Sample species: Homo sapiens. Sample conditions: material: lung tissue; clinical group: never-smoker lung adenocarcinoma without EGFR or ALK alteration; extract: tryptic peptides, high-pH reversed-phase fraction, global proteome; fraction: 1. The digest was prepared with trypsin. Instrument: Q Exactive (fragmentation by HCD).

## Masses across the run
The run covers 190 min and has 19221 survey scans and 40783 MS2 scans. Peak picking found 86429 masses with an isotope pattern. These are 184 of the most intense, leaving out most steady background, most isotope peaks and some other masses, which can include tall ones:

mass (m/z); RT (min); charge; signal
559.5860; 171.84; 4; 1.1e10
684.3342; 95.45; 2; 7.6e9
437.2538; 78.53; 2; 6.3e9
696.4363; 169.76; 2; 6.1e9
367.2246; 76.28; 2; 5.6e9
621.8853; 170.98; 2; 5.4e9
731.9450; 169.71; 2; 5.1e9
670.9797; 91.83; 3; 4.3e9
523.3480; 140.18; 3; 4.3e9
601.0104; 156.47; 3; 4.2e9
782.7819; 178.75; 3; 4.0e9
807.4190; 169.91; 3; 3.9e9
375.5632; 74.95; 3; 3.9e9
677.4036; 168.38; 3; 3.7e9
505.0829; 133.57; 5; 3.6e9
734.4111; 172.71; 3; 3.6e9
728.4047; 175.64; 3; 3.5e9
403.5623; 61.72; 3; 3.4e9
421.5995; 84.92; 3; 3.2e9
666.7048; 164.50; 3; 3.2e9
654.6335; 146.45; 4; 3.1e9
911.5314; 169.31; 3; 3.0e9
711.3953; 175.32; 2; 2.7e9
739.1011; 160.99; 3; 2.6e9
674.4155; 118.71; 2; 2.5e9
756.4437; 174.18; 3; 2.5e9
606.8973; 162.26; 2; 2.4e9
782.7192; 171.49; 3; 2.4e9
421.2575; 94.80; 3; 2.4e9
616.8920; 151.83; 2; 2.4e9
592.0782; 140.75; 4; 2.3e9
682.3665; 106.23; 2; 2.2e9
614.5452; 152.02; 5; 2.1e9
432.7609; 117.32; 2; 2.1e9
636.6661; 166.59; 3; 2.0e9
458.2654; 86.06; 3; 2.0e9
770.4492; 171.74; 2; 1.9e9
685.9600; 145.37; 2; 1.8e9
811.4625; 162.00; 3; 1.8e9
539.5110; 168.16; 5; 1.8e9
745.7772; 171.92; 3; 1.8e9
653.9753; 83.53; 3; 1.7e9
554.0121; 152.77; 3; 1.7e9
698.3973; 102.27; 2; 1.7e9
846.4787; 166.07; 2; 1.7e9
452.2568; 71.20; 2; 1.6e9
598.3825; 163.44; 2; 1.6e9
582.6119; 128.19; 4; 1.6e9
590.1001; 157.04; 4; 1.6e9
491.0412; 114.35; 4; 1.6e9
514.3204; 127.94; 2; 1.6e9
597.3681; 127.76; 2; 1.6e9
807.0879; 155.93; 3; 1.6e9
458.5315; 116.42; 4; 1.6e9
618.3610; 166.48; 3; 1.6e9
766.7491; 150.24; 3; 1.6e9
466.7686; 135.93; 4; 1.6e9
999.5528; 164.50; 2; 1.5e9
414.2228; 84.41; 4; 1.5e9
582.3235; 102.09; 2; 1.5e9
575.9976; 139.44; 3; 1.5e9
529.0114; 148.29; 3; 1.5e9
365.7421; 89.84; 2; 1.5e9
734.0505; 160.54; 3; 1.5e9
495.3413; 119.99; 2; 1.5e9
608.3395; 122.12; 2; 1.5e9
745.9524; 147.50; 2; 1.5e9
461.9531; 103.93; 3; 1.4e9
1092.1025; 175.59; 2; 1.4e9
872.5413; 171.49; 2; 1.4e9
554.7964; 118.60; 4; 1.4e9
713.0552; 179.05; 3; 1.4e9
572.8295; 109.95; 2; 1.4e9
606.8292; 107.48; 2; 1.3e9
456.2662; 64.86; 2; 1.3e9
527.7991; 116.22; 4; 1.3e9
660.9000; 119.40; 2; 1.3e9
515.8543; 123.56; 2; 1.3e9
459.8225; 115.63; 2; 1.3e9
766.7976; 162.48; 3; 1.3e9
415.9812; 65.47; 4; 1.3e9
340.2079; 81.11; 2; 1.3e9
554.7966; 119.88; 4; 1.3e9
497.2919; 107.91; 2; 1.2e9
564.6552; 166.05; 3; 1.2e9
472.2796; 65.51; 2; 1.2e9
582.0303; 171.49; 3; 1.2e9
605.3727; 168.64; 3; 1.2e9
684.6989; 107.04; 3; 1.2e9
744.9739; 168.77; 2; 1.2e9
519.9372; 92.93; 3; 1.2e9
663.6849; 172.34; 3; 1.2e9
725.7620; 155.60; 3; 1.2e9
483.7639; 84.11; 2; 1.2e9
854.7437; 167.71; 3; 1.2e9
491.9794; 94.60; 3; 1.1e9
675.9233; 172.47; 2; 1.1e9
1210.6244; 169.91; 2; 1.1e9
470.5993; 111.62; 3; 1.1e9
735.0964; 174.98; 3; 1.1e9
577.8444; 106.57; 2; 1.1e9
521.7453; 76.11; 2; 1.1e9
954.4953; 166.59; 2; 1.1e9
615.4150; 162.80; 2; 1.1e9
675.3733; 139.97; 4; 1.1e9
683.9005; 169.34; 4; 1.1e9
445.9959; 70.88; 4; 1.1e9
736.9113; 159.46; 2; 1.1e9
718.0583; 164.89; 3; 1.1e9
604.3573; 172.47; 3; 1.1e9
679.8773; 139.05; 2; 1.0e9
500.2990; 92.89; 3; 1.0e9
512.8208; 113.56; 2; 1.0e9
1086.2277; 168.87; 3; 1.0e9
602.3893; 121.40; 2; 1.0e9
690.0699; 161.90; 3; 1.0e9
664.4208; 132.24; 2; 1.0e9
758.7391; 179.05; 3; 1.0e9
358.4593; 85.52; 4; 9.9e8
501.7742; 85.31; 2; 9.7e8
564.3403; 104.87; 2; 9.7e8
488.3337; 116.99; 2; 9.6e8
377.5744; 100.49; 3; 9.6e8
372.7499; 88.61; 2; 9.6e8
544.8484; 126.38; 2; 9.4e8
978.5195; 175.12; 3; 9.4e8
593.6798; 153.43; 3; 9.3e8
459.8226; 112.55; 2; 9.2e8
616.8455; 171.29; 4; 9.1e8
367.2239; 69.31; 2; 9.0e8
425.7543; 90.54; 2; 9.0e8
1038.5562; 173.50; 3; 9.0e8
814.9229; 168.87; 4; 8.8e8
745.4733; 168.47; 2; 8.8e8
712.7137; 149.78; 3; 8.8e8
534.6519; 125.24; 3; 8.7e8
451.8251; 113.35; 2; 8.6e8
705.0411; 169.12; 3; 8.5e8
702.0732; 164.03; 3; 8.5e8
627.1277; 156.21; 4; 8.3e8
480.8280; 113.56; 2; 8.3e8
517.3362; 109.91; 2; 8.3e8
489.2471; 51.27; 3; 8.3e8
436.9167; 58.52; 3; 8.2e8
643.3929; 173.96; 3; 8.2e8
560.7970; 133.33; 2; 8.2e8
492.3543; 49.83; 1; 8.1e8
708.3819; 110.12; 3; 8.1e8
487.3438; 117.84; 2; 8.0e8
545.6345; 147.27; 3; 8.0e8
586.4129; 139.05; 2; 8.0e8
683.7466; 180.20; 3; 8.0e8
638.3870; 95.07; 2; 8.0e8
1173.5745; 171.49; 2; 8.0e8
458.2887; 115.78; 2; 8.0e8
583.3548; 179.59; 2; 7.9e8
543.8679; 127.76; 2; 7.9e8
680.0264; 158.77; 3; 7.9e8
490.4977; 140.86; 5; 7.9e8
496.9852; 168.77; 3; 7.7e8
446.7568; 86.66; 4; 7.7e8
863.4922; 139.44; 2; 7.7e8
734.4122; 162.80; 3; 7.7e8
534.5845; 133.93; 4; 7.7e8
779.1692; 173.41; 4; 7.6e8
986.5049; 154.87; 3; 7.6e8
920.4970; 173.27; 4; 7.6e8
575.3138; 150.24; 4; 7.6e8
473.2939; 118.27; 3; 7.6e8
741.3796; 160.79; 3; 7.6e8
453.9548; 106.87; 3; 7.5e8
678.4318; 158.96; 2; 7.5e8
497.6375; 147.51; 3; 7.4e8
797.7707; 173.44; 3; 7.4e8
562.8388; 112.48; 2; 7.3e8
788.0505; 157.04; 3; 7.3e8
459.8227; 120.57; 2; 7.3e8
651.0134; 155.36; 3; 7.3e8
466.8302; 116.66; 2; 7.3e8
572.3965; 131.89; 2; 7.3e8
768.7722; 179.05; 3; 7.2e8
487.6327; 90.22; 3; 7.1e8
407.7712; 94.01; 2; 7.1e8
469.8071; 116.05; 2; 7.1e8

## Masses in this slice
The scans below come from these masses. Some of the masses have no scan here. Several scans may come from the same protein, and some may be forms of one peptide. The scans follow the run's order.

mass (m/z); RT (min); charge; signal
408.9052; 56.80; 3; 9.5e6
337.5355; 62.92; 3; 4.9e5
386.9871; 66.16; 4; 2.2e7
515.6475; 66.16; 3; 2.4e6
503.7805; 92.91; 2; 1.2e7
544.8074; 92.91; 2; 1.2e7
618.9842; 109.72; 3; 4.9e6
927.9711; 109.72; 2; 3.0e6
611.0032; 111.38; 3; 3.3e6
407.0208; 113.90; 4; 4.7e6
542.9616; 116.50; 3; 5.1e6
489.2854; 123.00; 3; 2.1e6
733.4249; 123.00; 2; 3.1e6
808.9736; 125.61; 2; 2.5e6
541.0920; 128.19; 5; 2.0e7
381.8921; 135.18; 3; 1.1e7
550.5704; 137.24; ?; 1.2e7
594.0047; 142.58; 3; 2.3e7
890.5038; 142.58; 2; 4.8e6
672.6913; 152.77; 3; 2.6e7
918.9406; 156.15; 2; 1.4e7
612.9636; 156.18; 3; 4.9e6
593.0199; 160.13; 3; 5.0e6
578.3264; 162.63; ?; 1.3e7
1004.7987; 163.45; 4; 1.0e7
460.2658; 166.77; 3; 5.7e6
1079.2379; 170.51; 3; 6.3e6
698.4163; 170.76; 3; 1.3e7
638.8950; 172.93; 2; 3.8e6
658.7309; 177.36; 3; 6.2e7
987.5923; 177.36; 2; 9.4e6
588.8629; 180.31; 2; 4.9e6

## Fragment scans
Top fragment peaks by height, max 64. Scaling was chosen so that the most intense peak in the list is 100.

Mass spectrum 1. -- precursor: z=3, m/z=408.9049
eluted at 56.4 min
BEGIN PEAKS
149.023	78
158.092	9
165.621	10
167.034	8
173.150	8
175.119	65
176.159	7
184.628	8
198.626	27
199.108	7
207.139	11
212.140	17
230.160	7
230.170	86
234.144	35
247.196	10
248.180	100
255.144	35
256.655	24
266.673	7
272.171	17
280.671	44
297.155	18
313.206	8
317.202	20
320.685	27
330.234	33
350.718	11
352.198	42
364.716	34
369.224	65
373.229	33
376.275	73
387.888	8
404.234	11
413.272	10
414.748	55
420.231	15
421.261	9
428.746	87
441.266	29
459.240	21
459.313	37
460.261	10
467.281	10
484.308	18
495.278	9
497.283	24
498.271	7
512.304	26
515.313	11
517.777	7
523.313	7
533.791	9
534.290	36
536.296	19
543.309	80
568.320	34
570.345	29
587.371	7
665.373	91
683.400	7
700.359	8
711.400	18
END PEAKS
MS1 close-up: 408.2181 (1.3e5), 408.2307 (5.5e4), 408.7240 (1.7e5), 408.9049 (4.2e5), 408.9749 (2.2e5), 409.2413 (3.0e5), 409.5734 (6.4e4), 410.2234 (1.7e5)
Shortlist:
1) (tmt)-SSRPAQPPR (0.99)
Source protein: Glycosylated lysosomal membrane protein (GLMP, Q8WWB7)
Identified fragments: 665.373 (y6) | 428.746 (b6 2+) | 230.170 (tag ion) | 543.309 (b3-NH3) | 175.119 (y1) | 369.224 (y3) | 280.671 (b3 2+) | 352.198 (y3-NH3) | 255.144 (y2-NH3) | 568.320 (y5) | 364.716 (b5 2+) | 320.685 (b4-NH3 2+) | 497.283 (y4) | 317.202 (b1) | 711.400 (b5-NH3) | 297.155 (internal PAQ) | 272.171 (y2) | 420.231 (b6-NH3 2+) | 404.234 (b2) | 158.092 (y1-NH3)

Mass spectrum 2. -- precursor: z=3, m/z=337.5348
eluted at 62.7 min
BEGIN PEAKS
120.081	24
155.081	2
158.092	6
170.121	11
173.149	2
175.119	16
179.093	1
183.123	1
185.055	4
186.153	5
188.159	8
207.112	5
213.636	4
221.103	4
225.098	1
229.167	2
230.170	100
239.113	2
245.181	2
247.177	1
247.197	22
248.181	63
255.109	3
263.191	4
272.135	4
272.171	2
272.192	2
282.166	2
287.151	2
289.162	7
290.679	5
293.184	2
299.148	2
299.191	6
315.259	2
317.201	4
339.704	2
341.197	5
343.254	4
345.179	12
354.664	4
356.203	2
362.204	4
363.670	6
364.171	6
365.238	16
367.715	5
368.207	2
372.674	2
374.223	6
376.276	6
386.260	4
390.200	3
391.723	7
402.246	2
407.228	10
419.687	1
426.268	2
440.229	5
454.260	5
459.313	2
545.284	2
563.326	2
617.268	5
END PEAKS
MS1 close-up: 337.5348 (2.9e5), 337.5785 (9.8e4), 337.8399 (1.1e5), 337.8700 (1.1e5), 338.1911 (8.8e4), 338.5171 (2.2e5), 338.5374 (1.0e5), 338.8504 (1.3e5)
Shortlist: unidentified

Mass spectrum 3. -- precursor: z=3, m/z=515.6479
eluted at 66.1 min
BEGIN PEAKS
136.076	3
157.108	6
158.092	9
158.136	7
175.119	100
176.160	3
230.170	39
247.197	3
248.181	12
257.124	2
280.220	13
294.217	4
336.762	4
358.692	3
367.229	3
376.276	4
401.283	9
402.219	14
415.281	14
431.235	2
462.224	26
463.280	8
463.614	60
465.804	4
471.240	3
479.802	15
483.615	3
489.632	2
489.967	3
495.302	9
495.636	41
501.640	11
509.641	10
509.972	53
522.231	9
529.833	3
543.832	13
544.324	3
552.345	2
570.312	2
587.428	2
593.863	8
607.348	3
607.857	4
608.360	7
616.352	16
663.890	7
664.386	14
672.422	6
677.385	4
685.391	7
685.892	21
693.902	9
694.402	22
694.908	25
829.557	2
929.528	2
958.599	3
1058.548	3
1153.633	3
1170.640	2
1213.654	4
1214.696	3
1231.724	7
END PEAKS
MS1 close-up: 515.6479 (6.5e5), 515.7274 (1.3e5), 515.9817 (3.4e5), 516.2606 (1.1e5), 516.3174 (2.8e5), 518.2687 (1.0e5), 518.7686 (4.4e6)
Shortlist:
1) (tmt)-K(tmt)LEEQQRR (0.98)
Source protein: Nucleobindin-1 (NUCB1, Q02818)
Identified fragments: 175.119 (y1) | 509.972 (parent-NH3 3+) | 230.170 (tag ion) | 479.802 (b4 2+) | 415.281 (b3 2+) | 543.832 (b5 2+) | 509.641 (parent-H2O 3+) | 158.092 (y1-NH3) | 157.108 (y1-H2O) | 607.857 (b6 2+) | 294.217 (b1 2+) | 358.692 (y5 2+) | 958.599 (b4) | 471.240 (y7-NH3 2+) | 570.312 (y4-NH3) | 587.428 (b1) | 829.557 (b3)

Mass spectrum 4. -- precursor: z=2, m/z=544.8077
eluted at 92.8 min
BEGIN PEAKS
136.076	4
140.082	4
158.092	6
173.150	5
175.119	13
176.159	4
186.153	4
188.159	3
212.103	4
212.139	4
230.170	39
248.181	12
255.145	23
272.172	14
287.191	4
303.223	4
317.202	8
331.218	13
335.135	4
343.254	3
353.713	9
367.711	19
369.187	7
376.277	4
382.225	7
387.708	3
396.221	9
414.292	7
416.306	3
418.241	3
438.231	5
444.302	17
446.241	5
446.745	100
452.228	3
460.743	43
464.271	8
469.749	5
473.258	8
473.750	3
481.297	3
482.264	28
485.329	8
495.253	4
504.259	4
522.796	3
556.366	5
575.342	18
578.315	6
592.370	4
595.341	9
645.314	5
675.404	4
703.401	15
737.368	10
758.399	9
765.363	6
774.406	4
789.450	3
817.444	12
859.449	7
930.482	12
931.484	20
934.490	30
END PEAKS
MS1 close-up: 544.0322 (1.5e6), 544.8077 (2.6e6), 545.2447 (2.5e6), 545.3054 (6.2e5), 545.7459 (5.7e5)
Shortlist:
1) (tmt)-TIMQNPR (0.99)
Source protein: Small ribosomal subunit protein uS13 (RPS18, P62269)
Identified fragments: 230.170 (tag ion) | 255.145 (y2-NH3) | 575.342 (b3) | 444.302 (b2) | 703.401 (b4) | 272.172 (y2) | 175.119 (y1) | 331.218 (b1) | 817.444 (b5) | 758.399 (y6) | 369.187 (y3-NH3) | 158.092 (y1-NH3) | 645.314 (y5) | 675.404 (a4) | 303.223 (a1) | 789.450 (a5) | 416.306 (a2)

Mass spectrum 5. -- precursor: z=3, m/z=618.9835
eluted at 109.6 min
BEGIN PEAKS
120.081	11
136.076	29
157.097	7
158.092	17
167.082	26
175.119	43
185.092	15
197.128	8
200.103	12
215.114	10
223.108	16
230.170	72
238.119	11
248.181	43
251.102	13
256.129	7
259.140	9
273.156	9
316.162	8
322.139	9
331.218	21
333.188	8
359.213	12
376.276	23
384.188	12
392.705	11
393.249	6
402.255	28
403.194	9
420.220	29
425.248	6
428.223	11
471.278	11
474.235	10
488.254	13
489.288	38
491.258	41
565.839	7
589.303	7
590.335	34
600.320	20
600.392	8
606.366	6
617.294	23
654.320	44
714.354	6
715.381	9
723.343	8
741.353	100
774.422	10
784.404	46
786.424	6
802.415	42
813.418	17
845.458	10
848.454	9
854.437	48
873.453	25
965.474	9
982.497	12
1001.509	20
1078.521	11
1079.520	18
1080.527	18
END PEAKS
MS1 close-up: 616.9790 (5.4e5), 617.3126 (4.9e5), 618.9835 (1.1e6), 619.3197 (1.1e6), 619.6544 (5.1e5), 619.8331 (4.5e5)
Shortlist:
1) (tmt)-TASEPSAQLSYASTGR (0.99)
Source protein: Exocyst complex component 4 (EXOC4, Q96A65)
Identified fragments: 741.353 (y7) | 230.170 (tag ion) | 854.437 (y8) | 784.404 (b6-H2O) | 654.320 (y6) | 175.119 (y1) | 802.415 (b6) | 491.258 (y5) | 489.288 (b3) | 420.220 (y4) | 136.076 (immonium Y) | 402.255 (b2) | 167.082 (internal PS-H2O) | 873.453 (b7) | 331.218 (b1) | 1001.509 (b8) | 600.320 (b4-H2O) | 158.092 (y1-NH3) | 223.108 (internal SY-CO) | 185.092 (internal PS) | 251.102 (internal SY) | 200.103 (internal AQ) | 384.188 (internal PSAQ) | 982.497 (y9) | 238.119 (internal PSA-H2O) | 471.278 (b3-H2O) | 774.422 (a6) | 845.458 (a7) | 474.235 (y5-NH3) | 215.114 (y2-NH3) | 322.139 (internal SYA) | 715.381 (b5) | 965.474 (y9-NH3) | 403.194 (y4-NH3) | 333.188 (y3) | 316.162 (y3-NH3) | 723.343 (y7-H2O) | 157.097 (internal PS-CO) | 256.129 (internal PSA)

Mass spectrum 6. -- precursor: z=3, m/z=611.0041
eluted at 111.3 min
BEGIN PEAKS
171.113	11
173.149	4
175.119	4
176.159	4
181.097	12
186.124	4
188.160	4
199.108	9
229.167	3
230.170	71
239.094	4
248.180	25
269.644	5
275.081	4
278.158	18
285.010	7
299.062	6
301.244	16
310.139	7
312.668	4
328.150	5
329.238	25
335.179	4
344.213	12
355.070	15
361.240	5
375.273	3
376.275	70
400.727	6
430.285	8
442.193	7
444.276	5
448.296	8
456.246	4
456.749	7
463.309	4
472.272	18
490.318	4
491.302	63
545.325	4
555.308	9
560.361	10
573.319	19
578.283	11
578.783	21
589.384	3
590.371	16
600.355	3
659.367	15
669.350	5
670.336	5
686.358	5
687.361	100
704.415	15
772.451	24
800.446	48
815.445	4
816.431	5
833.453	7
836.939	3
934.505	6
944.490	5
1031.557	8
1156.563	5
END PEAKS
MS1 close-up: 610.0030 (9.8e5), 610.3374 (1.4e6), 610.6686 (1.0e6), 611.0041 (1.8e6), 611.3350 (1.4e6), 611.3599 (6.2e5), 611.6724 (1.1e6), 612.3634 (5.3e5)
Shortlist:
1) (tmt)-NQTNLPTENVDK(tmt) (0.99)
Source protein: TRPM8 channel-associated factor 1 (TCAF1, Q9Y4C2)
Identified fragments: 687.361 (b4) | 230.170 (tag ion) | 376.275 (y1) | 491.302 (y2) | 800.446 (b5) | 772.451 (a5) | 573.319 (b3) | 472.272 (b2) | 590.371 (y3) | 704.415 (y4) | 659.367 (a4) | 344.213 (b1) | 181.097 (internal PT-H2O) | 171.113 (internal PT-CO) | 199.108 (internal PT) | 555.308 (b3-H2O) | 1031.557 (y7) | 310.139 (internal PTE-H2O) | 442.193 (internal PTEN) | 833.453 (y5) | 934.505 (y6) | 669.350 (b4-H2O) | 444.276 (a2) | 670.336 (b4-NH3) | 328.150 (internal PTE) | 816.431 (y5-NH3) | 815.445 (y5-H2O) | 545.325 (a3)

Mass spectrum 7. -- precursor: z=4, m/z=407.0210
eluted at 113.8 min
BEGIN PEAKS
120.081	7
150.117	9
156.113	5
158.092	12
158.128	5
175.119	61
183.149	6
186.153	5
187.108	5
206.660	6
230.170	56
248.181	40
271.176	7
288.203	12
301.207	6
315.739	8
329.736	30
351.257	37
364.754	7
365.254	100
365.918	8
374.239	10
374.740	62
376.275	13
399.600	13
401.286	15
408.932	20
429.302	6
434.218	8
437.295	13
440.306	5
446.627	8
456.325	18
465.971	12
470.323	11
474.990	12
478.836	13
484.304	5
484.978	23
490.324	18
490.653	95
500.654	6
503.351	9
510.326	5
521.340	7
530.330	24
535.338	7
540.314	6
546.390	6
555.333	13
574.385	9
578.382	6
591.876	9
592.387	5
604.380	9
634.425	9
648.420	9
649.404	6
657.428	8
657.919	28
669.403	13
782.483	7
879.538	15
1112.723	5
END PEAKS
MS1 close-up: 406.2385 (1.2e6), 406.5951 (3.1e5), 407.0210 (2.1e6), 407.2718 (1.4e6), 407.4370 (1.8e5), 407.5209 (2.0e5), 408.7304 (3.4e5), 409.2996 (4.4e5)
Shortlist:
1) (tmt)-AK(tmt)APLRELLR (0.99)
Source protein: Scaffold protein ILK (ILK, Q13418)
Identified fragments: 365.254 (b3 2+) | 175.119 (y1) | 230.170 (tag ion) | 329.736 (b2 2+) | 530.330 (y4) | 408.932 (b7 3+) | 401.286 (y3) | 879.538 (y7-NH3) | 669.403 (y5-NH3) | 158.092 (y1-NH3) | 288.203 (y2) | 470.323 (b5 2+) | 604.380 (b7-NH3 2+) | 365.918 (b6 3+) | 446.627 (b8 3+) | 782.483 (y6-NH3) | 271.176 (y2-NH3) | 301.207 (b1) | 484.304 (y8 2+)

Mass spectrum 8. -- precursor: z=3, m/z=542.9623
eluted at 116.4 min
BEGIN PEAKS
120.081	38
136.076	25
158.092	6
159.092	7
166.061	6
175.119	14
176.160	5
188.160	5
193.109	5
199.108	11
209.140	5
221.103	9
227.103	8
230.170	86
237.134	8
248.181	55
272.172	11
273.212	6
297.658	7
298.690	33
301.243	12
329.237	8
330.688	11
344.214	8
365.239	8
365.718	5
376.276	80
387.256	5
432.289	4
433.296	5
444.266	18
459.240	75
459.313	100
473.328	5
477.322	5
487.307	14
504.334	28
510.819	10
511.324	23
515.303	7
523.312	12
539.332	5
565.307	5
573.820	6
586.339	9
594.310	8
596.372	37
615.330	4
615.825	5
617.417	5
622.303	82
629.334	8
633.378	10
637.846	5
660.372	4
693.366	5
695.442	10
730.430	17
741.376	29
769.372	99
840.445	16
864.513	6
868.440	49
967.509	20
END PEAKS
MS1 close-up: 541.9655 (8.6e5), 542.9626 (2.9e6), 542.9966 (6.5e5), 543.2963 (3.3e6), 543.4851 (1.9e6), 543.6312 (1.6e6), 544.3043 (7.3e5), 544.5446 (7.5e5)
Shortlist:
1) (tmt)-NDYFVVHM(ox)K(tmt) (0.99)
Source protein: Protein S100-A10 (S100A10, P60903)
Identified fragments: 459.313 (y2-CH4SO) | 769.372 (b4) | 230.170 (tag ion) | 622.303 (b3) | 376.276 (y1) | 459.240 (b2) | 868.440 (b5) | 120.081 (immonium F) | 596.372 (y3-CH4SO) | 298.690 (y3-CH4SO 2+) | 741.376 (a4) | 136.076 (immonium Y) | 967.509 (b6) | 840.445 (a5) | 523.312 (y2) | 330.688 (y3 2+) | 695.442 (y4-CH4SO) | 594.310 (a3) | 237.134 (internal VH) | 344.214 (b1) | 209.140 (internal VH-CO) | 660.372 (y3)

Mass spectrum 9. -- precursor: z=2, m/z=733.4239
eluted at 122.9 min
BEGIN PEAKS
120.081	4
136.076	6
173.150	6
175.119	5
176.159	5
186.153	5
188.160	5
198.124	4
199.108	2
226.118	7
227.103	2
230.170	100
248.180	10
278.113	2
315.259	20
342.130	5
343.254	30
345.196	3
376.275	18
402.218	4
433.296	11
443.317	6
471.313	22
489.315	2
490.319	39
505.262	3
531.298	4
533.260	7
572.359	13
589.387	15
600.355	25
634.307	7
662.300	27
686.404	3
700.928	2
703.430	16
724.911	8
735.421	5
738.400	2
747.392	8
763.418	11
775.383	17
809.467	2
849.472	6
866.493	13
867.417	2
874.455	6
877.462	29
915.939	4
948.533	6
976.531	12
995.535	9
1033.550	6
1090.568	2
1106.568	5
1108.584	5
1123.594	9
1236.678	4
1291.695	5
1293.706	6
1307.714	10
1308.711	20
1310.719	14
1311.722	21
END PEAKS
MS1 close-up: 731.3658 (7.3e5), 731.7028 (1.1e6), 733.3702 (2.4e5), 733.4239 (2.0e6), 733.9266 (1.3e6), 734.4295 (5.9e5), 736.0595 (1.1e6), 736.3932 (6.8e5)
Shortlist:
1) (tmt)-LQEYNVGGK(tmt) (0.99)
Source protein: Large proline-rich protein BAG6 (BAG6, P46379)
Identified fragments: 230.170 (tag ion) | 490.319 (y3) | 343.254 (b1) | 877.462 (b5) | 600.355 (b3) | 471.313 (b2) | 315.259 (a1) | 376.275 (y1) | 703.430 (y5) | 589.387 (y4) | 866.493 (y6) | 572.359 (a3) | 976.531 (b6) | 763.418 (b4) | 433.296 (y2) | 995.535 (y7) | 1123.594 (y8) | 724.911 (parent-NH3 2+) | 849.472 (y6-NH3) | 948.533 (a6) | 136.076 (immonium Y) | 443.317 (a2) | 1033.550 (b7) | 1106.568 (y8-NH3) | 735.421 (a4) | 686.404 (y5-NH3) | 278.113 (internal YN) | 1090.568 (b8)

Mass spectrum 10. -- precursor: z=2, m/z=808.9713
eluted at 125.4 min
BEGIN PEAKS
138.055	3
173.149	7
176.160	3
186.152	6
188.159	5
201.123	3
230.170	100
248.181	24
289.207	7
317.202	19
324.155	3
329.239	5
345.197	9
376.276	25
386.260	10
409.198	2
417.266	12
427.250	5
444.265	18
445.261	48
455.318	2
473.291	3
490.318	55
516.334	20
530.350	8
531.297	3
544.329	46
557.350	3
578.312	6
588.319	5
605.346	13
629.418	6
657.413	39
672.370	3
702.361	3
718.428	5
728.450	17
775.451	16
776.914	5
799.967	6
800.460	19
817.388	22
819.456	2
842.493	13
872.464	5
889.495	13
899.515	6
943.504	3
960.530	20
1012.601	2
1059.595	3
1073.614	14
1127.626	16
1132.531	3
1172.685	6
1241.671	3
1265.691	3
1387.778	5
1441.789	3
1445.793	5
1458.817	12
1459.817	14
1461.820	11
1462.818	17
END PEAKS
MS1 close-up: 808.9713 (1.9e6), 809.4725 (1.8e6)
Shortlist:
1) (tmt)-SQVLANGLDNK(tmt) (0.99)
Source protein: Small ribosomal subunit protein uS13 (RPS18, P62269)
Identified fragments: 230.170 (tag ion) | 490.318 (y2) | 445.261 (b2) | 544.329 (b3) | 657.413 (b4) | 376.276 (y1) | 516.334 (a3) | 960.530 (y7) | 317.202 (b1) | 800.460 (parent-NH3 2+) | 728.450 (b5) | 1127.626 (b9) | 775.451 (y5) | 1073.614 (y8) | 842.493 (b6) | 889.495 (y6) | 605.346 (y3) | 417.266 (a2) | 289.207 (a1) | 799.967 (parent-H2O 2+) | 1172.685 (y9) | 899.515 (b7) | 629.418 (a4) | 588.319 (y3-NH3) | 872.464 (y6-NH3) | 427.250 (b2-H2O) | 718.428 (y4) | 943.504 (y7-NH3) | 473.291 (y2-NH3) | 1241.671 (b10) | 1012.601 (b8)

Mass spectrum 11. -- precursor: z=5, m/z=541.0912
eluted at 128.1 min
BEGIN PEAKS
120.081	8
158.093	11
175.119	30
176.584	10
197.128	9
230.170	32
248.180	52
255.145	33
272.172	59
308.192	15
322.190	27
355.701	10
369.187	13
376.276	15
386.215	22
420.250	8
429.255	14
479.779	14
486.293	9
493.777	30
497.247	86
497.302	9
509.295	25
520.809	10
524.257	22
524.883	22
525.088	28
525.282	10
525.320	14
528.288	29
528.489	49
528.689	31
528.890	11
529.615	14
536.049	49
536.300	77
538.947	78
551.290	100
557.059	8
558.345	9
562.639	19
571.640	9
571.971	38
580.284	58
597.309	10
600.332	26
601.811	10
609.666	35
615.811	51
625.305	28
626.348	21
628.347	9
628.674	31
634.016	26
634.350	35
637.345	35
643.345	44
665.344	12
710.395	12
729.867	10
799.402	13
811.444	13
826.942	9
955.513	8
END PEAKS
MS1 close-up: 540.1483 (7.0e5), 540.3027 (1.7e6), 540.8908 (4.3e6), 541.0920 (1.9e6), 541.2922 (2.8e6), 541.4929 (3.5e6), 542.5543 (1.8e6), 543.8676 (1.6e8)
Shortlist:
1) (tmt)-RAGELTEDEVERVITIM(ox)QNPR (0.99)
Source protein: Small ribosomal subunit protein uS13 (RPS18, P62269)
Identified fragments: 551.290 (b8 2+) | 497.247 (y4-NH3) | 538.947 (b12 3+) | 272.172 (y2) | 615.811 (b9 2+) | 528.489 (parent-CH4SO 5+ isotope) | 643.345 (b15 3+) | 571.971 (b13 3+) | 609.666 (b14 3+) | 255.145 (y2-NH3) | 230.170 (tag ion) | 528.689 (parent-CH4SO 5+ 2nd isotope) | 175.119 (y1) | 493.777 (b7 2+) | 528.288 (parent-CH4SO 5+) | 322.190 (b4 2+) | 386.215 (y3) | 626.348 (b4-NH3) | 429.255 (b6 2+) | 811.444 (y7-CH4SO) | 369.187 (y3-NH3) | 799.402 (b12-NH3 2+) | 710.395 (y6-CH4SO) | 665.344 (b10 2+) | 158.093 (y1-NH3) | 528.890 (parent-CH4SO 5+ 3rd isotope) | 729.867 (b11 2+) | 597.309 (y5-CH4SO) | 497.302 (b3-NH3) | 420.250 (b6-H2O 2+) | 955.513 (b15-H2O 2+)

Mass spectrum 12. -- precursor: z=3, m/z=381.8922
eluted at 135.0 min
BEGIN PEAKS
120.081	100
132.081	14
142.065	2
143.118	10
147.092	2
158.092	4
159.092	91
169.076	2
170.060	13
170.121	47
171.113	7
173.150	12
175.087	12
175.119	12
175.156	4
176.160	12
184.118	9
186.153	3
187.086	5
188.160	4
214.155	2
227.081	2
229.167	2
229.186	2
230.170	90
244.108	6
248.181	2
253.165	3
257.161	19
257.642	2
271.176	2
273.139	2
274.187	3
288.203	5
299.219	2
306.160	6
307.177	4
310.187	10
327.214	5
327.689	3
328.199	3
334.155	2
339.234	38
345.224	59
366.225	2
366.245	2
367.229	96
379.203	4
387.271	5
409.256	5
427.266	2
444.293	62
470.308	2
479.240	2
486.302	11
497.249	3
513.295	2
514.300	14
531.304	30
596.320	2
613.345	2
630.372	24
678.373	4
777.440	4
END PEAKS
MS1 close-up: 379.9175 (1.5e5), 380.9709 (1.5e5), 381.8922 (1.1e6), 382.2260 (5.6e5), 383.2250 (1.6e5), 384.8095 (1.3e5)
Shortlist:
1) (tmt)-HFWGLRV (0.98)
Source protein: Small ribosomal subunit protein uS13 (RPS18, P62269)
Identified fragments: 120.081 (immonium F) | 367.229 (b1) | 159.092 (immonium W) | 230.170 (tag ion) | 444.293 (y4) | 339.234 (a1) | 630.372 (y5) | 257.161 (y2-NH3) | 514.300 (b2) | 486.302 (a2) | 143.118 (internal GL-CO) | 184.118 (b1 2+) | 171.113 (internal GL) | 244.108 (internal WG) | 306.160 (internal FW-CO) | 327.214 (internal GLR) | 387.271 (y3) | 307.177 (y5-NH3 2+) | 379.203 (b4 2+) | 777.440 (y6) | 274.187 (y2) | 513.295 (internal WGLR) | 613.345 (y5-NH3) | 427.266 (y4-NH3) | 334.155 (internal FW)

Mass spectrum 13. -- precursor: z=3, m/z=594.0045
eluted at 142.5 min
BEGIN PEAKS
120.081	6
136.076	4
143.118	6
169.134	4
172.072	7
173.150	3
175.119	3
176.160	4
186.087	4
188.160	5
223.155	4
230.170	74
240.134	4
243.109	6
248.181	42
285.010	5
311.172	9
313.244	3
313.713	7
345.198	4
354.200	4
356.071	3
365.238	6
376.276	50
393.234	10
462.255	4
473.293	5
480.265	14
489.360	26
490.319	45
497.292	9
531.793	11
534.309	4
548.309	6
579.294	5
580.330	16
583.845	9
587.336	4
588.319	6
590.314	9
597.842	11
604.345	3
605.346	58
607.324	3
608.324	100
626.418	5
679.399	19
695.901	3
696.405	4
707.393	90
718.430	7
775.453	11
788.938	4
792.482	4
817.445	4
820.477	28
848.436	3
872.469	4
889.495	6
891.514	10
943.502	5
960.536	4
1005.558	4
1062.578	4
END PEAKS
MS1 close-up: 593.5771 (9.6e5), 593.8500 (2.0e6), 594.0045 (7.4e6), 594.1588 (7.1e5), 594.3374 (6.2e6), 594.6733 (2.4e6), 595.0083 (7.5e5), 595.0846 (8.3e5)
Compared with scan 10, this peptide measures about 163.06 Da heavier. The peaks in common include that scan's y1, y2, y3, y4, y5, y6 and y7. Shifted by that mass: scan 10's b1 to 480.265 (b2 here), b2 to 608.324 (b3 here), b3 to 707.393 (b4 here), b4 to 820.477 (b5 here), b5 to 891.514 (b6 here).
Shortlist:
1) (tmt)-YSQVLANGLDNK(tmt) (0.99)
Source protein: Small ribosomal subunit protein uS13 (RPS18, P62269)
Identified fragments: 608.324 (b3) | 707.393 (b4) | 230.170 (tag ion) | 605.346 (y3) | 376.276 (y1) | 490.319 (y2) | 820.477 (b5) | 679.399 (a4) | 580.330 (a3) | 480.265 (b2) | 775.453 (y5) | 393.234 (b1) | 891.514 (b6) | 590.314 (b3-H2O) | 172.072 (internal NG) | 718.430 (y4) | 243.109 (internal ANG) | 365.238 (a1) | 889.495 (y6) | 473.293 (y2-NH3) | 943.502 (y7-NH3) | 136.076 (immonium Y) | 1062.578 (b8) | 1005.558 (b7) | 872.469 (y6-NH3) | 186.087 (internal AN) | 960.536 (y7) | 587.336 (y3-H2O) | 792.482 (a5) | 462.255 (b2-H2O)

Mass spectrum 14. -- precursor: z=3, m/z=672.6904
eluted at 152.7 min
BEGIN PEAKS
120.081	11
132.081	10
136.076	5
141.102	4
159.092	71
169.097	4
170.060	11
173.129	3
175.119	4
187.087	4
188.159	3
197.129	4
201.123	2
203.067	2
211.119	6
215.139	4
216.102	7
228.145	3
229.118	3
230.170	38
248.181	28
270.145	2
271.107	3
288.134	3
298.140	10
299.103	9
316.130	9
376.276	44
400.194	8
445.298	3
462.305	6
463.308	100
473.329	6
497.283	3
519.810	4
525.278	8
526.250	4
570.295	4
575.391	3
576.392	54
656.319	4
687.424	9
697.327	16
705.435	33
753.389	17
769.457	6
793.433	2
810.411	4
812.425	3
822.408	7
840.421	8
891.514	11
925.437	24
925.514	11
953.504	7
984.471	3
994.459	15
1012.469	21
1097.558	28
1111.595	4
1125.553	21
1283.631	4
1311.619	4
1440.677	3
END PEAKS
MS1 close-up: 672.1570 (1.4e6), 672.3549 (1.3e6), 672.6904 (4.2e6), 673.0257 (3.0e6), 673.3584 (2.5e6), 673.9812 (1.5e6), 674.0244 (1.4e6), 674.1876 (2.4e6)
Shortlist:
1) GDARPAEIDSLWEISK(tmt) (0.99)
Source protein: NADH dehydrogenase [ubiquinone] flavoprotein 1, mitochondrial (NDUFV1, P49821)
Identified fragments: 463.308 (y2) | 159.092 (immonium W) | 576.392 (y3) | 376.276 (y1) | 230.170 (tag ion) | 705.435 (y4) | 1097.558 (a11) | 925.437 (b9) | 1125.553 (b11) | 1012.469 (b10) | 697.327 (b7) | 994.459 (b10-H2O) | 891.514 (y5) | 298.140 (internal PAE) | 316.130 (internal WE) | 687.424 (y4-H2O) | 400.194 (b4) | 810.411 (b8) | 656.319 (b12 2+) | 169.097 (internal PA) | 526.250 (internal PAEID) | 141.102 (internal PA-CO) | 229.118 (internal ID) | 173.129 (internal SL-CO) | 1440.677 (b13) | 984.471 (a10) | 288.134 (internal WE-CO) | 228.145 (internal AR) | 445.298 (y2-H2O) | 203.067 (internal DS) | 201.123 (internal SL)

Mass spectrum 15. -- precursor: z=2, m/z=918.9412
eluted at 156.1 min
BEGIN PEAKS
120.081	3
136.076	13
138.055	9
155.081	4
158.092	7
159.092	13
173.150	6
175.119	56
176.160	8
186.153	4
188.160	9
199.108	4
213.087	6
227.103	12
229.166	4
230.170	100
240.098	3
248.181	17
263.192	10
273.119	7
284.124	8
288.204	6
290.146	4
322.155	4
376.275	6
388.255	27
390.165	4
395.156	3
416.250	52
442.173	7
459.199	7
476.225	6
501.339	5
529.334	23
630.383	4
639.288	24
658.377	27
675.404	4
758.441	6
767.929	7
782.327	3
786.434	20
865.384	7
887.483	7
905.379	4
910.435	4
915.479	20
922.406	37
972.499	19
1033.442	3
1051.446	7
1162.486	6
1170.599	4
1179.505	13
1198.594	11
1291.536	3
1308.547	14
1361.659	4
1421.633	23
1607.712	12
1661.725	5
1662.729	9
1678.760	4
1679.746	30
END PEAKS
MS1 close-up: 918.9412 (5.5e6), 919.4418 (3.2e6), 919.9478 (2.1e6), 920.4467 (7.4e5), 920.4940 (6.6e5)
Shortlist:
1) (tmt)-WIEQEGPEYWDR (0.99)
Source protein: HLA class I histocompatibility antigen, B alpha chain (HLA-B, P01889)
Identified fragments: 230.170 (tag ion) | 175.119 (y1) | 416.250 (b1) | 922.406 (y7) | 658.377 (b3) | 388.255 (a1) | 639.288 (y4) | 529.334 (b2) | 1421.633 (y11) | 915.479 (b5) | 786.434 (b4) | 972.499 (b6) | 1308.547 (y10) | 159.092 (immonium W) | 136.076 (immonium Y) | 1179.505 (y9) | 227.103 (internal PE) | 1198.594 (b8) | 284.124 (internal EGP) | 1051.446 (y8) | 158.092 (y1-NH3) | 865.384 (y6) | 887.483 (a5) | 273.119 (y2-NH3) | 459.199 (y3-NH3) | 1162.486 (y9-NH3) | 758.441 (a4) | 476.225 (y3) | 501.339 (a2) | 905.379 (y7-NH3) | 390.165 (internal PEY) | 1170.599 (a8) | 1361.659 (b9) | 630.383 (a3) | 290.146 (y2) | 910.435 (parent-NH3 2+) | 199.108 (internal PE-CO) | 155.081 (internal GP) | 1033.442 (y8-H2O)

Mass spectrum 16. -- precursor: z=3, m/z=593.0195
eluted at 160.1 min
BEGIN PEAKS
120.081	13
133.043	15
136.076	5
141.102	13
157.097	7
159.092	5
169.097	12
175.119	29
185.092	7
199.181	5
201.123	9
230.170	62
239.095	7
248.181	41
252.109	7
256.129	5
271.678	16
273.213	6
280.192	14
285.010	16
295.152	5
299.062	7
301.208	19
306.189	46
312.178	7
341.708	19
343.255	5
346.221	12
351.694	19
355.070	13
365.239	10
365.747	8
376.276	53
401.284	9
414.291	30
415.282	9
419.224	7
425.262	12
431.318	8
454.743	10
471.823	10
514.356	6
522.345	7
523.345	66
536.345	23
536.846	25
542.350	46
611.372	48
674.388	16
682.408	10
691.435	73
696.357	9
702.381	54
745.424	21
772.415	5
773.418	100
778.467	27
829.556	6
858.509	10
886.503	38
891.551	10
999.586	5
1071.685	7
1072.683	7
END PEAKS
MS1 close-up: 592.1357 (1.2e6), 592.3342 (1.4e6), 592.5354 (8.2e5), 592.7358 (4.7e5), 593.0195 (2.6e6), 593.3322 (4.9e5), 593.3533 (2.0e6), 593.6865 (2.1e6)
Shortlist:
1) (tmt)-ALQC(cam)AILSPAFK(tmt) (0.99)
Source protein: Heat shock protein 105 kDa (HSPH1, Q92598) (or a close relative)
Identified fragments: 773.418 (b5) | 691.435 (y4) | 523.345 (y2) | 230.170 (tag ion) | 702.381 (b4) | 376.276 (y1) | 542.350 (b3) | 886.503 (b6) | 414.291 (b2) | 778.467 (y5) | 745.424 (a5) | 301.208 (b1) | 674.388 (a4) | 133.043 (immonium C(cam)) | 141.102 (internal PA-CO) | 120.081 (immonium F) | 169.097 (internal PA) | 346.221 (y4 2+) | 858.509 (a6) | 891.551 (y6) | 201.123 (internal LS) | 185.092 (internal SP) | 157.097 (internal SP-CO) | 514.356 (a3) | 273.213 (a1) | 999.586 (b7) | 256.129 (internal SPA)

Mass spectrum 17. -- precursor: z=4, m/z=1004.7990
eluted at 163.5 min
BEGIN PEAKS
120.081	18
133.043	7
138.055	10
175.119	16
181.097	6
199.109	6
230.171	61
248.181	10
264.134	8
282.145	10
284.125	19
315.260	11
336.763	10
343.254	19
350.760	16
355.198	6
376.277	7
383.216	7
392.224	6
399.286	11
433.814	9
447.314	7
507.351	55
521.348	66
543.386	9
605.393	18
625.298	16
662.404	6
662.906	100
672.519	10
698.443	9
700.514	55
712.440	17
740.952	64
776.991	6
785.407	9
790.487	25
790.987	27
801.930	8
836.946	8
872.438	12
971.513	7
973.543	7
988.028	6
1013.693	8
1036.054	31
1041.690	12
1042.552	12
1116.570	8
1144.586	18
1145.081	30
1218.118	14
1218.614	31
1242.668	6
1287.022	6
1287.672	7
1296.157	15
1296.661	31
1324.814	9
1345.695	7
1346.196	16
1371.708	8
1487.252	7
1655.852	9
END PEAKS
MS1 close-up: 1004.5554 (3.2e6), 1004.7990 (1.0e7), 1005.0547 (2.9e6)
Shortlist:
1) (tmt)-LK(tmt)PPFPADVGVFGC(cam)PTTVANVETVAVSPTIC(cam)RR via the M+2 peak (0.90)
Source protein: NADH dehydrogenase [ubiquinone] flavoprotein 1, mitochondrial (NDUFV1, P49821)
Identified fragments: 662.906 (b8 2+) | 521.348 (b5 2+) | 740.952 (b10 2+) | 230.171 (tag ion) | 700.514 (b2) | 1218.614 (y22 2+ isotope) | 1296.661 (y24 2+ isotope) | 1036.054 (y19 2+) | 1145.081 (y21 2+ isotope) | 790.987 (b11 2+ isotope) | 790.487 (b11 2+) | 284.125 (internal PAD) | 343.254 (b1) | 1144.586 (y21 2+) | 120.081 (immonium F) | 605.393 (b7 2+) | 712.440 (b9 2+) | 350.760 (b2 2+) | 1346.196 (y25 2+ isotope) | 175.119 (y1) | 625.298 (internal PPFPAD) | 1296.157 (y24 2+) | 1218.118 (y22 2+) | 1041.690 (b5) | 872.438 (y7-NH3) | 1042.552 (y9-NH3) | 399.286 (b3 2+) | 315.260 (a1) | 672.519 (a2) | 1324.814 (b8) | 785.407 (y6-NH3) | 1655.852 (y15-NH3) | 836.946 (y15 2+) | 1013.693 (a5) | 1371.708 (y12-NH3) | 1487.252 (y28 2+) | 1345.695 (y25 2+) | 971.513 (y8-NH3) | 133.043 (immonium C(cam)) | 199.109 (internal PT) | 181.097 (internal PT-H2O) | 355.198 (internal AVSP) | 1242.668 (y11-NH3)

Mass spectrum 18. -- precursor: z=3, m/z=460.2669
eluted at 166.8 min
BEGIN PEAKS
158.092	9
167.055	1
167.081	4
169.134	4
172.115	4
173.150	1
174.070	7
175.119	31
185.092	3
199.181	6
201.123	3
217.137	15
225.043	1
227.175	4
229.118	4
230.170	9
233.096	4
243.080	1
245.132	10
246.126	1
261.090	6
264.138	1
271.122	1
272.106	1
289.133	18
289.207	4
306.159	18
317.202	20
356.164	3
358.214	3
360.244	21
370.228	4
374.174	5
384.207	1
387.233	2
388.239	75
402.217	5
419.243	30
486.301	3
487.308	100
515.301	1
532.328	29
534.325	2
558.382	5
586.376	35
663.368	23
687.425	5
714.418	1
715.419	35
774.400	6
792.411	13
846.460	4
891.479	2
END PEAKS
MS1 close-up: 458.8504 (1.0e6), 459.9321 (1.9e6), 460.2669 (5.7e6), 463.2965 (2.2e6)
Shortlist:
1) (tmt)-SAVVEMLIMR via the M+1 peak (0.99)
Source protein: Scaffold protein ILK (ILK, Q13418)
Identified fragments: 487.308 (b3) | 388.239 (b2) | 586.376 (b4) | 715.419 (b5) | 175.119 (y1) | 419.243 (y3) | 532.328 (y4) | 663.368 (y5) | 360.244 (a2) | 317.202 (b1) | 306.159 (y2) | 289.133 (y2-NH3) | 217.137 (internal ML-CO) | 792.411 (y6) | 245.132 (internal ML) | 230.170 (tag ion) | 158.092 (y1-NH3) | 199.181 (internal LI-CO) | 261.090 (internal EM) | 774.400 (y6-H2O) | 687.425 (a5) | 558.382 (a4) | 402.217 (y3-NH3) | 374.174 (internal EML) | 289.207 (a1) | 846.460 (b6) | 370.228 (b2-H2O) | 227.175 (internal LI) | 229.118 (internal VE) | 233.096 (internal EM-CO) | 358.214 (internal MLI) | 201.123 (internal VE-CO) | 356.164 (internal EML-H2O) | 891.479 (y7) | 243.080 (internal EM-H2O) | 515.301 (y4-NH3)

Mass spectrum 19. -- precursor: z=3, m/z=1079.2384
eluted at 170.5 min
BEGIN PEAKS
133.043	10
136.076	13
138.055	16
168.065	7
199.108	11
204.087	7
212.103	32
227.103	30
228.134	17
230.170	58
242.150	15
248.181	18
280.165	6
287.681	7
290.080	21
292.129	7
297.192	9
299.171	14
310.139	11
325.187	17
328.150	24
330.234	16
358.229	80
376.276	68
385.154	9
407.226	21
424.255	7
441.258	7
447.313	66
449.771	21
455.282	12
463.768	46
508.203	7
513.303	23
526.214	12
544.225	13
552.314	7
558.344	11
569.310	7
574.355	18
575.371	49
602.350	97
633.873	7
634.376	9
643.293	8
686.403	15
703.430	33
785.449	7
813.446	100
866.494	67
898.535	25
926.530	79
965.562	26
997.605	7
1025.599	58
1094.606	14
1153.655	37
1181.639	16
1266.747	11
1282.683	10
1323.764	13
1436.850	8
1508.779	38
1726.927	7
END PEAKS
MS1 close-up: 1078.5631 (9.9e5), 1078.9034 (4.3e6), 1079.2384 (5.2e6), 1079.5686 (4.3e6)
Shortlist:
1) (tmt)-QPFPNIVQLGLC(cam)EPETSEVYQQAK(tmt) via the M+2 peak (0.99)
Source protein: Apoptotic protease-activating factor 1 (APAF1, O14727)
Identified fragments: 813.446 (b5) | 602.350 (b3) | 358.229 (b1) | 926.530 (b6) | 376.276 (y1) | 866.494 (y5) | 447.313 (y2) | 230.170 (tag ion) | 1025.599 (b7) | 575.371 (y3) | 1508.779 (y11) | 1153.655 (b8) | 703.430 (y4) | 212.103 (internal PN) | 227.103 (internal EP) | 965.562 (y6) | 898.535 (a6) | 328.150 (internal PET) | 290.080 (internal C(cam)E) | 574.355 (a3) | 228.134 (internal NI) | 325.187 (internal PNI) | 1181.639 (y8) | 330.234 (a1) | 242.150 (internal QL) | 686.403 (y4-NH3) | 299.171 (internal QLG) | 1094.606 (y7) | 1323.764 (b10) | 136.076 (immonium Y) | 544.225 (internal PETSE) | 455.282 (b2) | 199.108 (internal EP-CO) | 1266.747 (b9) | 310.139 (internal PET-H2O) | 558.344 (y3-NH3) | 1282.683 (y9) | 133.043 (immonium C(cam)) | 1436.850 (b11) | 643.293 (internal PETSEV) | 569.310 (internal PFPNI) | 424.255 (internal PNIV) | 552.314 (internal PNIVQ) | 997.605 (a7) | 292.129 (internal YQ) | 785.449 (a5)

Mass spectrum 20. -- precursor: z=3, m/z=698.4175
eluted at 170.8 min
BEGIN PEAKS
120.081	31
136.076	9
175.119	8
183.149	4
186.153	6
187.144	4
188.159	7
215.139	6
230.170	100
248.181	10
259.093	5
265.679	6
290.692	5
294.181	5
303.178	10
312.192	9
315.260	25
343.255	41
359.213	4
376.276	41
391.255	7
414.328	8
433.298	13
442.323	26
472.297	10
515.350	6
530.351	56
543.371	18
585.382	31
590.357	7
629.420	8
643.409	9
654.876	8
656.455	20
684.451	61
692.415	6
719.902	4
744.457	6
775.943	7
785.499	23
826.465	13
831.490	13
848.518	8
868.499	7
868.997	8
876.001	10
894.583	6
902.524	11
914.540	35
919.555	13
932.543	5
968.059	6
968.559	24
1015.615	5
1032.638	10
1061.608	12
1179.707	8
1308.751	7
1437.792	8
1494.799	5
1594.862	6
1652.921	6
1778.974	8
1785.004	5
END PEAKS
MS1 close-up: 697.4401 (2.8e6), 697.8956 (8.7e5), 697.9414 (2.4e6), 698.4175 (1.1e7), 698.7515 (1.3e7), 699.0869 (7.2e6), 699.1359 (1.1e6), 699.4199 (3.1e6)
Shortlist:
1) (tmt)-LVTLEEFLASTQRK(tmt) (0.99)
Source protein: Nucleobindin-1 (NUCB1, Q02818)
Identified fragments: 230.170 (tag ion) | 376.276 (y1) | 343.255 (b1) | 914.540 (b6) | 120.081 (immonium F) | 442.323 (b2) | 315.260 (a1) | 785.499 (b5) | 656.455 (b4) | 543.371 (b3) | 826.465 (y12 2+) | 919.555 (y6) | 831.490 (y5-NH3) | 1061.608 (b7) | 902.524 (y6-NH3) | 876.001 (y13 2+) | 1032.638 (y7) | 643.409 (y3-NH3) | 848.518 (y5) | 1179.707 (y8) | 414.328 (a2) | 1437.792 (y10) | 654.876 (y9 2+) | 775.943 (y11 2+) | 590.357 (y8 2+) | 1308.751 (y9) | 515.350 (y2-NH3) | 215.139 (internal TL) | 744.457 (y4-NH3) | 692.415 (parent-H2O 3+) | 259.093 (internal EE) | 1015.615 (y7-NH3) | 187.144 (internal TL-CO)

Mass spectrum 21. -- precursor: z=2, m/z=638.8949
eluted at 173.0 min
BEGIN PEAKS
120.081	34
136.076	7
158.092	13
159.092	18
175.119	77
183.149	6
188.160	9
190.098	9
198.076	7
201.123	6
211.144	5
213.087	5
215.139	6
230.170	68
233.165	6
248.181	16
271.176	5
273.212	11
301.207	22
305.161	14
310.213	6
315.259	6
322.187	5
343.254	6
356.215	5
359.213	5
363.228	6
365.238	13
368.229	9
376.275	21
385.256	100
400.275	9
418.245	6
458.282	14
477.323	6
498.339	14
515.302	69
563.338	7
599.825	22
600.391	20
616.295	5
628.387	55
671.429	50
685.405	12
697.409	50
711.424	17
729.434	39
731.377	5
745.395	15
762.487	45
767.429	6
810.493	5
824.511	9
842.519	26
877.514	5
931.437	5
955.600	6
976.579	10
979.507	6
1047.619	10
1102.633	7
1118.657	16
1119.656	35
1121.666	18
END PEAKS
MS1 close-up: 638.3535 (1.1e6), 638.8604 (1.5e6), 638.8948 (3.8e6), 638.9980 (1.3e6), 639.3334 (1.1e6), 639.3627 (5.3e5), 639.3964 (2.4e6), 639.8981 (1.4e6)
Shortlist:
1) (tmt)-AVDITLLFR (0.99)
Source protein: Syntaxin-18 (STX18, Q9P2W9)
Identified fragments: 175.119 (y1) | 515.302 (b3) | 230.170 (tag ion) | 628.387 (b4) | 762.487 (y6) | 729.434 (b5) | 120.081 (immonium F) | 842.519 (b6) | 301.207 (b1) | 600.391 (a4) | 711.424 (b5-H2O) | 305.161 (y2-NH3) | 158.092 (y1-NH3) | 273.212 (a1) | 976.579 (y8) | 400.275 (b2) | 824.511 (b6-H2O) | 955.600 (b7) | 418.245 (y3-NH3) | 215.139 (internal IT) | 322.187 (y2) | 877.514 (y7)

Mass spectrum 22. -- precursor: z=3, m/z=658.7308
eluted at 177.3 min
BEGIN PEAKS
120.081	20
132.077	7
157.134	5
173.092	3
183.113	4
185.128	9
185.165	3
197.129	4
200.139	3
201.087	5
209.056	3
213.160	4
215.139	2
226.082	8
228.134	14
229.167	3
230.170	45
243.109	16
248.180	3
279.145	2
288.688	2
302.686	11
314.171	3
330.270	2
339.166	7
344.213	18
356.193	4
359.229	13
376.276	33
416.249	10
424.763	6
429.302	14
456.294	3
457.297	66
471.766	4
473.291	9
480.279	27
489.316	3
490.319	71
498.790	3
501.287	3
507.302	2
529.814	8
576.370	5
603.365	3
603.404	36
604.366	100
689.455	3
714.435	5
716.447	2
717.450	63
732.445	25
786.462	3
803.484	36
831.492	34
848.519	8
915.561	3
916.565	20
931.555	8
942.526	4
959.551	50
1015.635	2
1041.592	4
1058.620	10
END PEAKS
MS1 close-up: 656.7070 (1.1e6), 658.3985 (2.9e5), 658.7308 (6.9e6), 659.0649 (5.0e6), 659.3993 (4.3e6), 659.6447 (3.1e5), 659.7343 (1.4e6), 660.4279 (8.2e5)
Shortlist:
1) (tmt)-NIFLNQVLAEINK(tmt) (0.99)
Source protein: Exocyst complex component 4 (EXOC4, Q96A65)
Identified fragments: 604.366 (b3) | 490.319 (y2) | 457.297 (b2) | 717.450 (b4) | 959.551 (b6) | 230.170 (tag ion) | 803.484 (y5) | 603.404 (y3) | 831.492 (b5) | 376.276 (y1) | 732.445 (y4) | 916.565 (y6) | 120.081 (immonium F) | 344.213 (b1) | 243.109 (internal NQ) | 429.302 (a2) | 228.134 (internal LN) | 1058.620 (b7) | 185.128 (internal LA) | 473.291 (y2-NH3) | 931.555 (a6) | 576.370 (a3) | 201.087 (internal AE) | 714.435 (y4-H2O) | 157.134 (internal LA-CO) | 942.526 (b6-NH3) | 356.193 (internal LNQ) | 1041.592 (b7-NH3) | 213.160 (internal VL) | 689.455 (a4) | 786.462 (y5-NH3) | 200.139 (internal LN-CO) | 185.165 (internal VL-CO) | 314.171 (internal LAE) | 173.092 (internal AE-CO) | 1015.635 (y7)

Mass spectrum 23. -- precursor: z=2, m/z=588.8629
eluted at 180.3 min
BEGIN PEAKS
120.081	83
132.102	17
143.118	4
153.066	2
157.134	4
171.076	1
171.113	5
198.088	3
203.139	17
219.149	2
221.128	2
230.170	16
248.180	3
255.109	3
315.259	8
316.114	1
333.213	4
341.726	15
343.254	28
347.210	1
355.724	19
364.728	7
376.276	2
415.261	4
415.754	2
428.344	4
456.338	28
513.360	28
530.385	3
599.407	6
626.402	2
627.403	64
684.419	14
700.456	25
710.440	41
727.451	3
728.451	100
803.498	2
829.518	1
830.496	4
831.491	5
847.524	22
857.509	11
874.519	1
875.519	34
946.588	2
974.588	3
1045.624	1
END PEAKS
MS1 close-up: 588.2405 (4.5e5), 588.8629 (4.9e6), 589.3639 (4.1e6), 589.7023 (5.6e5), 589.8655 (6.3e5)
Shortlist:
1) (tmt)-LLGNTFVAL (0.99)
Source protein: Large proline-rich protein BAG6 (BAG6, P46379)
Identified fragments: 728.451 (b5) | 120.081 (immonium F) | 627.403 (b4) | 710.440 (b5-H2O) | 875.519 (b6) | 343.254 (b1) | 456.338 (b2) | 513.360 (b3) | 700.456 (a5) | 847.524 (a6) | 132.102 (y1) | 203.139 (y2) | 230.170 (tag ion) | 857.509 (b6-H2O) | 315.259 (a1) | 599.407 (a4) | 171.113 (internal LG) | 143.118 (internal LG-CO) | 428.344 (a2) | 974.588 (b7) | 946.588 (a7) | 1045.624 (b8)

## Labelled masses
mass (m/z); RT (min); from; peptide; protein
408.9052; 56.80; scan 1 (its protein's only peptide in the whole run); (tmt)-SSRPAQPPR; GLMP (rests on one peptide)
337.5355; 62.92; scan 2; no label; -
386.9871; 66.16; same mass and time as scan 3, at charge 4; (tmt)-K(tmt)LEEQQRR; NUCB1
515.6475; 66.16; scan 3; (tmt)-K(tmt)LEEQQRR; NUCB1
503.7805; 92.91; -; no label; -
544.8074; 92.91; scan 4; (tmt)-TIMQNPR; RPS18
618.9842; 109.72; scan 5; (tmt)-TASEPSAQLSYASTGR; EXOC4
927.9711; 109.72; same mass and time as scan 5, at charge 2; (tmt)-TASEPSAQLSYASTGR; EXOC4
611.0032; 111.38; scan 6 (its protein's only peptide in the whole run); (tmt)-NQTNLPTENVDK(tmt); TCAF1 (rests on one peptide)
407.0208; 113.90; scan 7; (tmt)-AK(tmt)APLRELLR; ILK
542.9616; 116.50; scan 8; (tmt)-NDYFVVHM(ox)K(tmt); S100A10
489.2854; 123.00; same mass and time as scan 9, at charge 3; (tmt)-LQEYNVGGK(tmt); BAG6
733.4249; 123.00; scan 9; (tmt)-LQEYNVGGK(tmt); BAG6
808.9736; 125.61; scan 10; (tmt)-SQVLANGLDNK(tmt); RPS18
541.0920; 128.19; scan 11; (tmt)-RAGELTEDEVERVITIM(ox)QNPR; RPS18
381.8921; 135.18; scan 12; (tmt)-HFWGLRV; RPS18
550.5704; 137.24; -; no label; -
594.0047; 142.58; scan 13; (tmt)-YSQVLANGLDNK(tmt); RPS18
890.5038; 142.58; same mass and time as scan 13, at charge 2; (tmt)-YSQVLANGLDNK(tmt); RPS18
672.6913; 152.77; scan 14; GDARPAEIDSLWEISK(tmt); NDUFV1
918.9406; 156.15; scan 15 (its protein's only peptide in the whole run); (tmt)-WIEQEGPEYWDR; HLA-B (rests on one peptide)
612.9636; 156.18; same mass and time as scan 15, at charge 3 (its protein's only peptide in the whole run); (tmt)-WIEQEGPEYWDR; HLA-B (rests on one peptide)
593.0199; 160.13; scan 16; (tmt)-ALQC(cam)AILSPAFK(tmt); HSPH1 (or a close relative)
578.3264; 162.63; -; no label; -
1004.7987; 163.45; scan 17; (tmt)-LK(tmt)PPFPADVGVFGC(cam)PTTVANVETVAVSPTIC(cam)RR via the M+2 peak; NDUFV1
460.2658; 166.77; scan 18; (tmt)-SAVVEMLIMR via the M+1 peak; ILK
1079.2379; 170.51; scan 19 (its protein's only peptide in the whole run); (tmt)-QPFPNIVQLGLC(cam)EPETSEVYQQAK(tmt) via the M+2 peak; APAF1 (rests on one peptide)
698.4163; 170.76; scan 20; (tmt)-LVTLEEFLASTQRK(tmt); NUCB1
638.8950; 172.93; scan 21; (tmt)-AVDITLLFR; STX18
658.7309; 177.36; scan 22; (tmt)-NIFLNQVLAEINK(tmt); EXOC4
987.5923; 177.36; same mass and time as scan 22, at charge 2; (tmt)-NIFLNQVLAEINK(tmt); EXOC4
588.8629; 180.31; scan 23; (tmt)-LLGNTFVAL; BAG6

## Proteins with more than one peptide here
- Scans 3 and 20: 2 peptides of Nucleobindin-1 (NUCB1, Q02818). These scans cover residues 205-212 and 311-324 of its 461 residues.
- Scans 4, 10, 11, 12 and 13: 5 peptides of Small ribosomal subunit protein uS13 (RPS18, P62269). These scans cover residues 55-75, 95-106 and 125-131 of its 152 residues.
- Scans 5 and 22: 2 peptides of Exocyst complex component 4 (EXOC4, Q96A65). These scans cover residues 408-423 and 534-546 of its 974 residues.
- Scans 7 and 18: 2 peptides of Scaffold protein ILK (ILK, Q13418). These scans cover residues 47-56 and 140-149 of its 452 residues.
- Scans 9 and 23: 2 peptides of Large proline-rich protein BAG6 (BAG6, P46379). These scans cover residues 72-80 and 332-340 of its 1132 residues.
- Scans 14 and 17: 2 peptides of NADH dehydrogenase [ubiquinone] flavoprotein 1, mitochondrial (NDUFV1, P49821). These scans cover residues 225-257 and 402-417 of its 464 residues.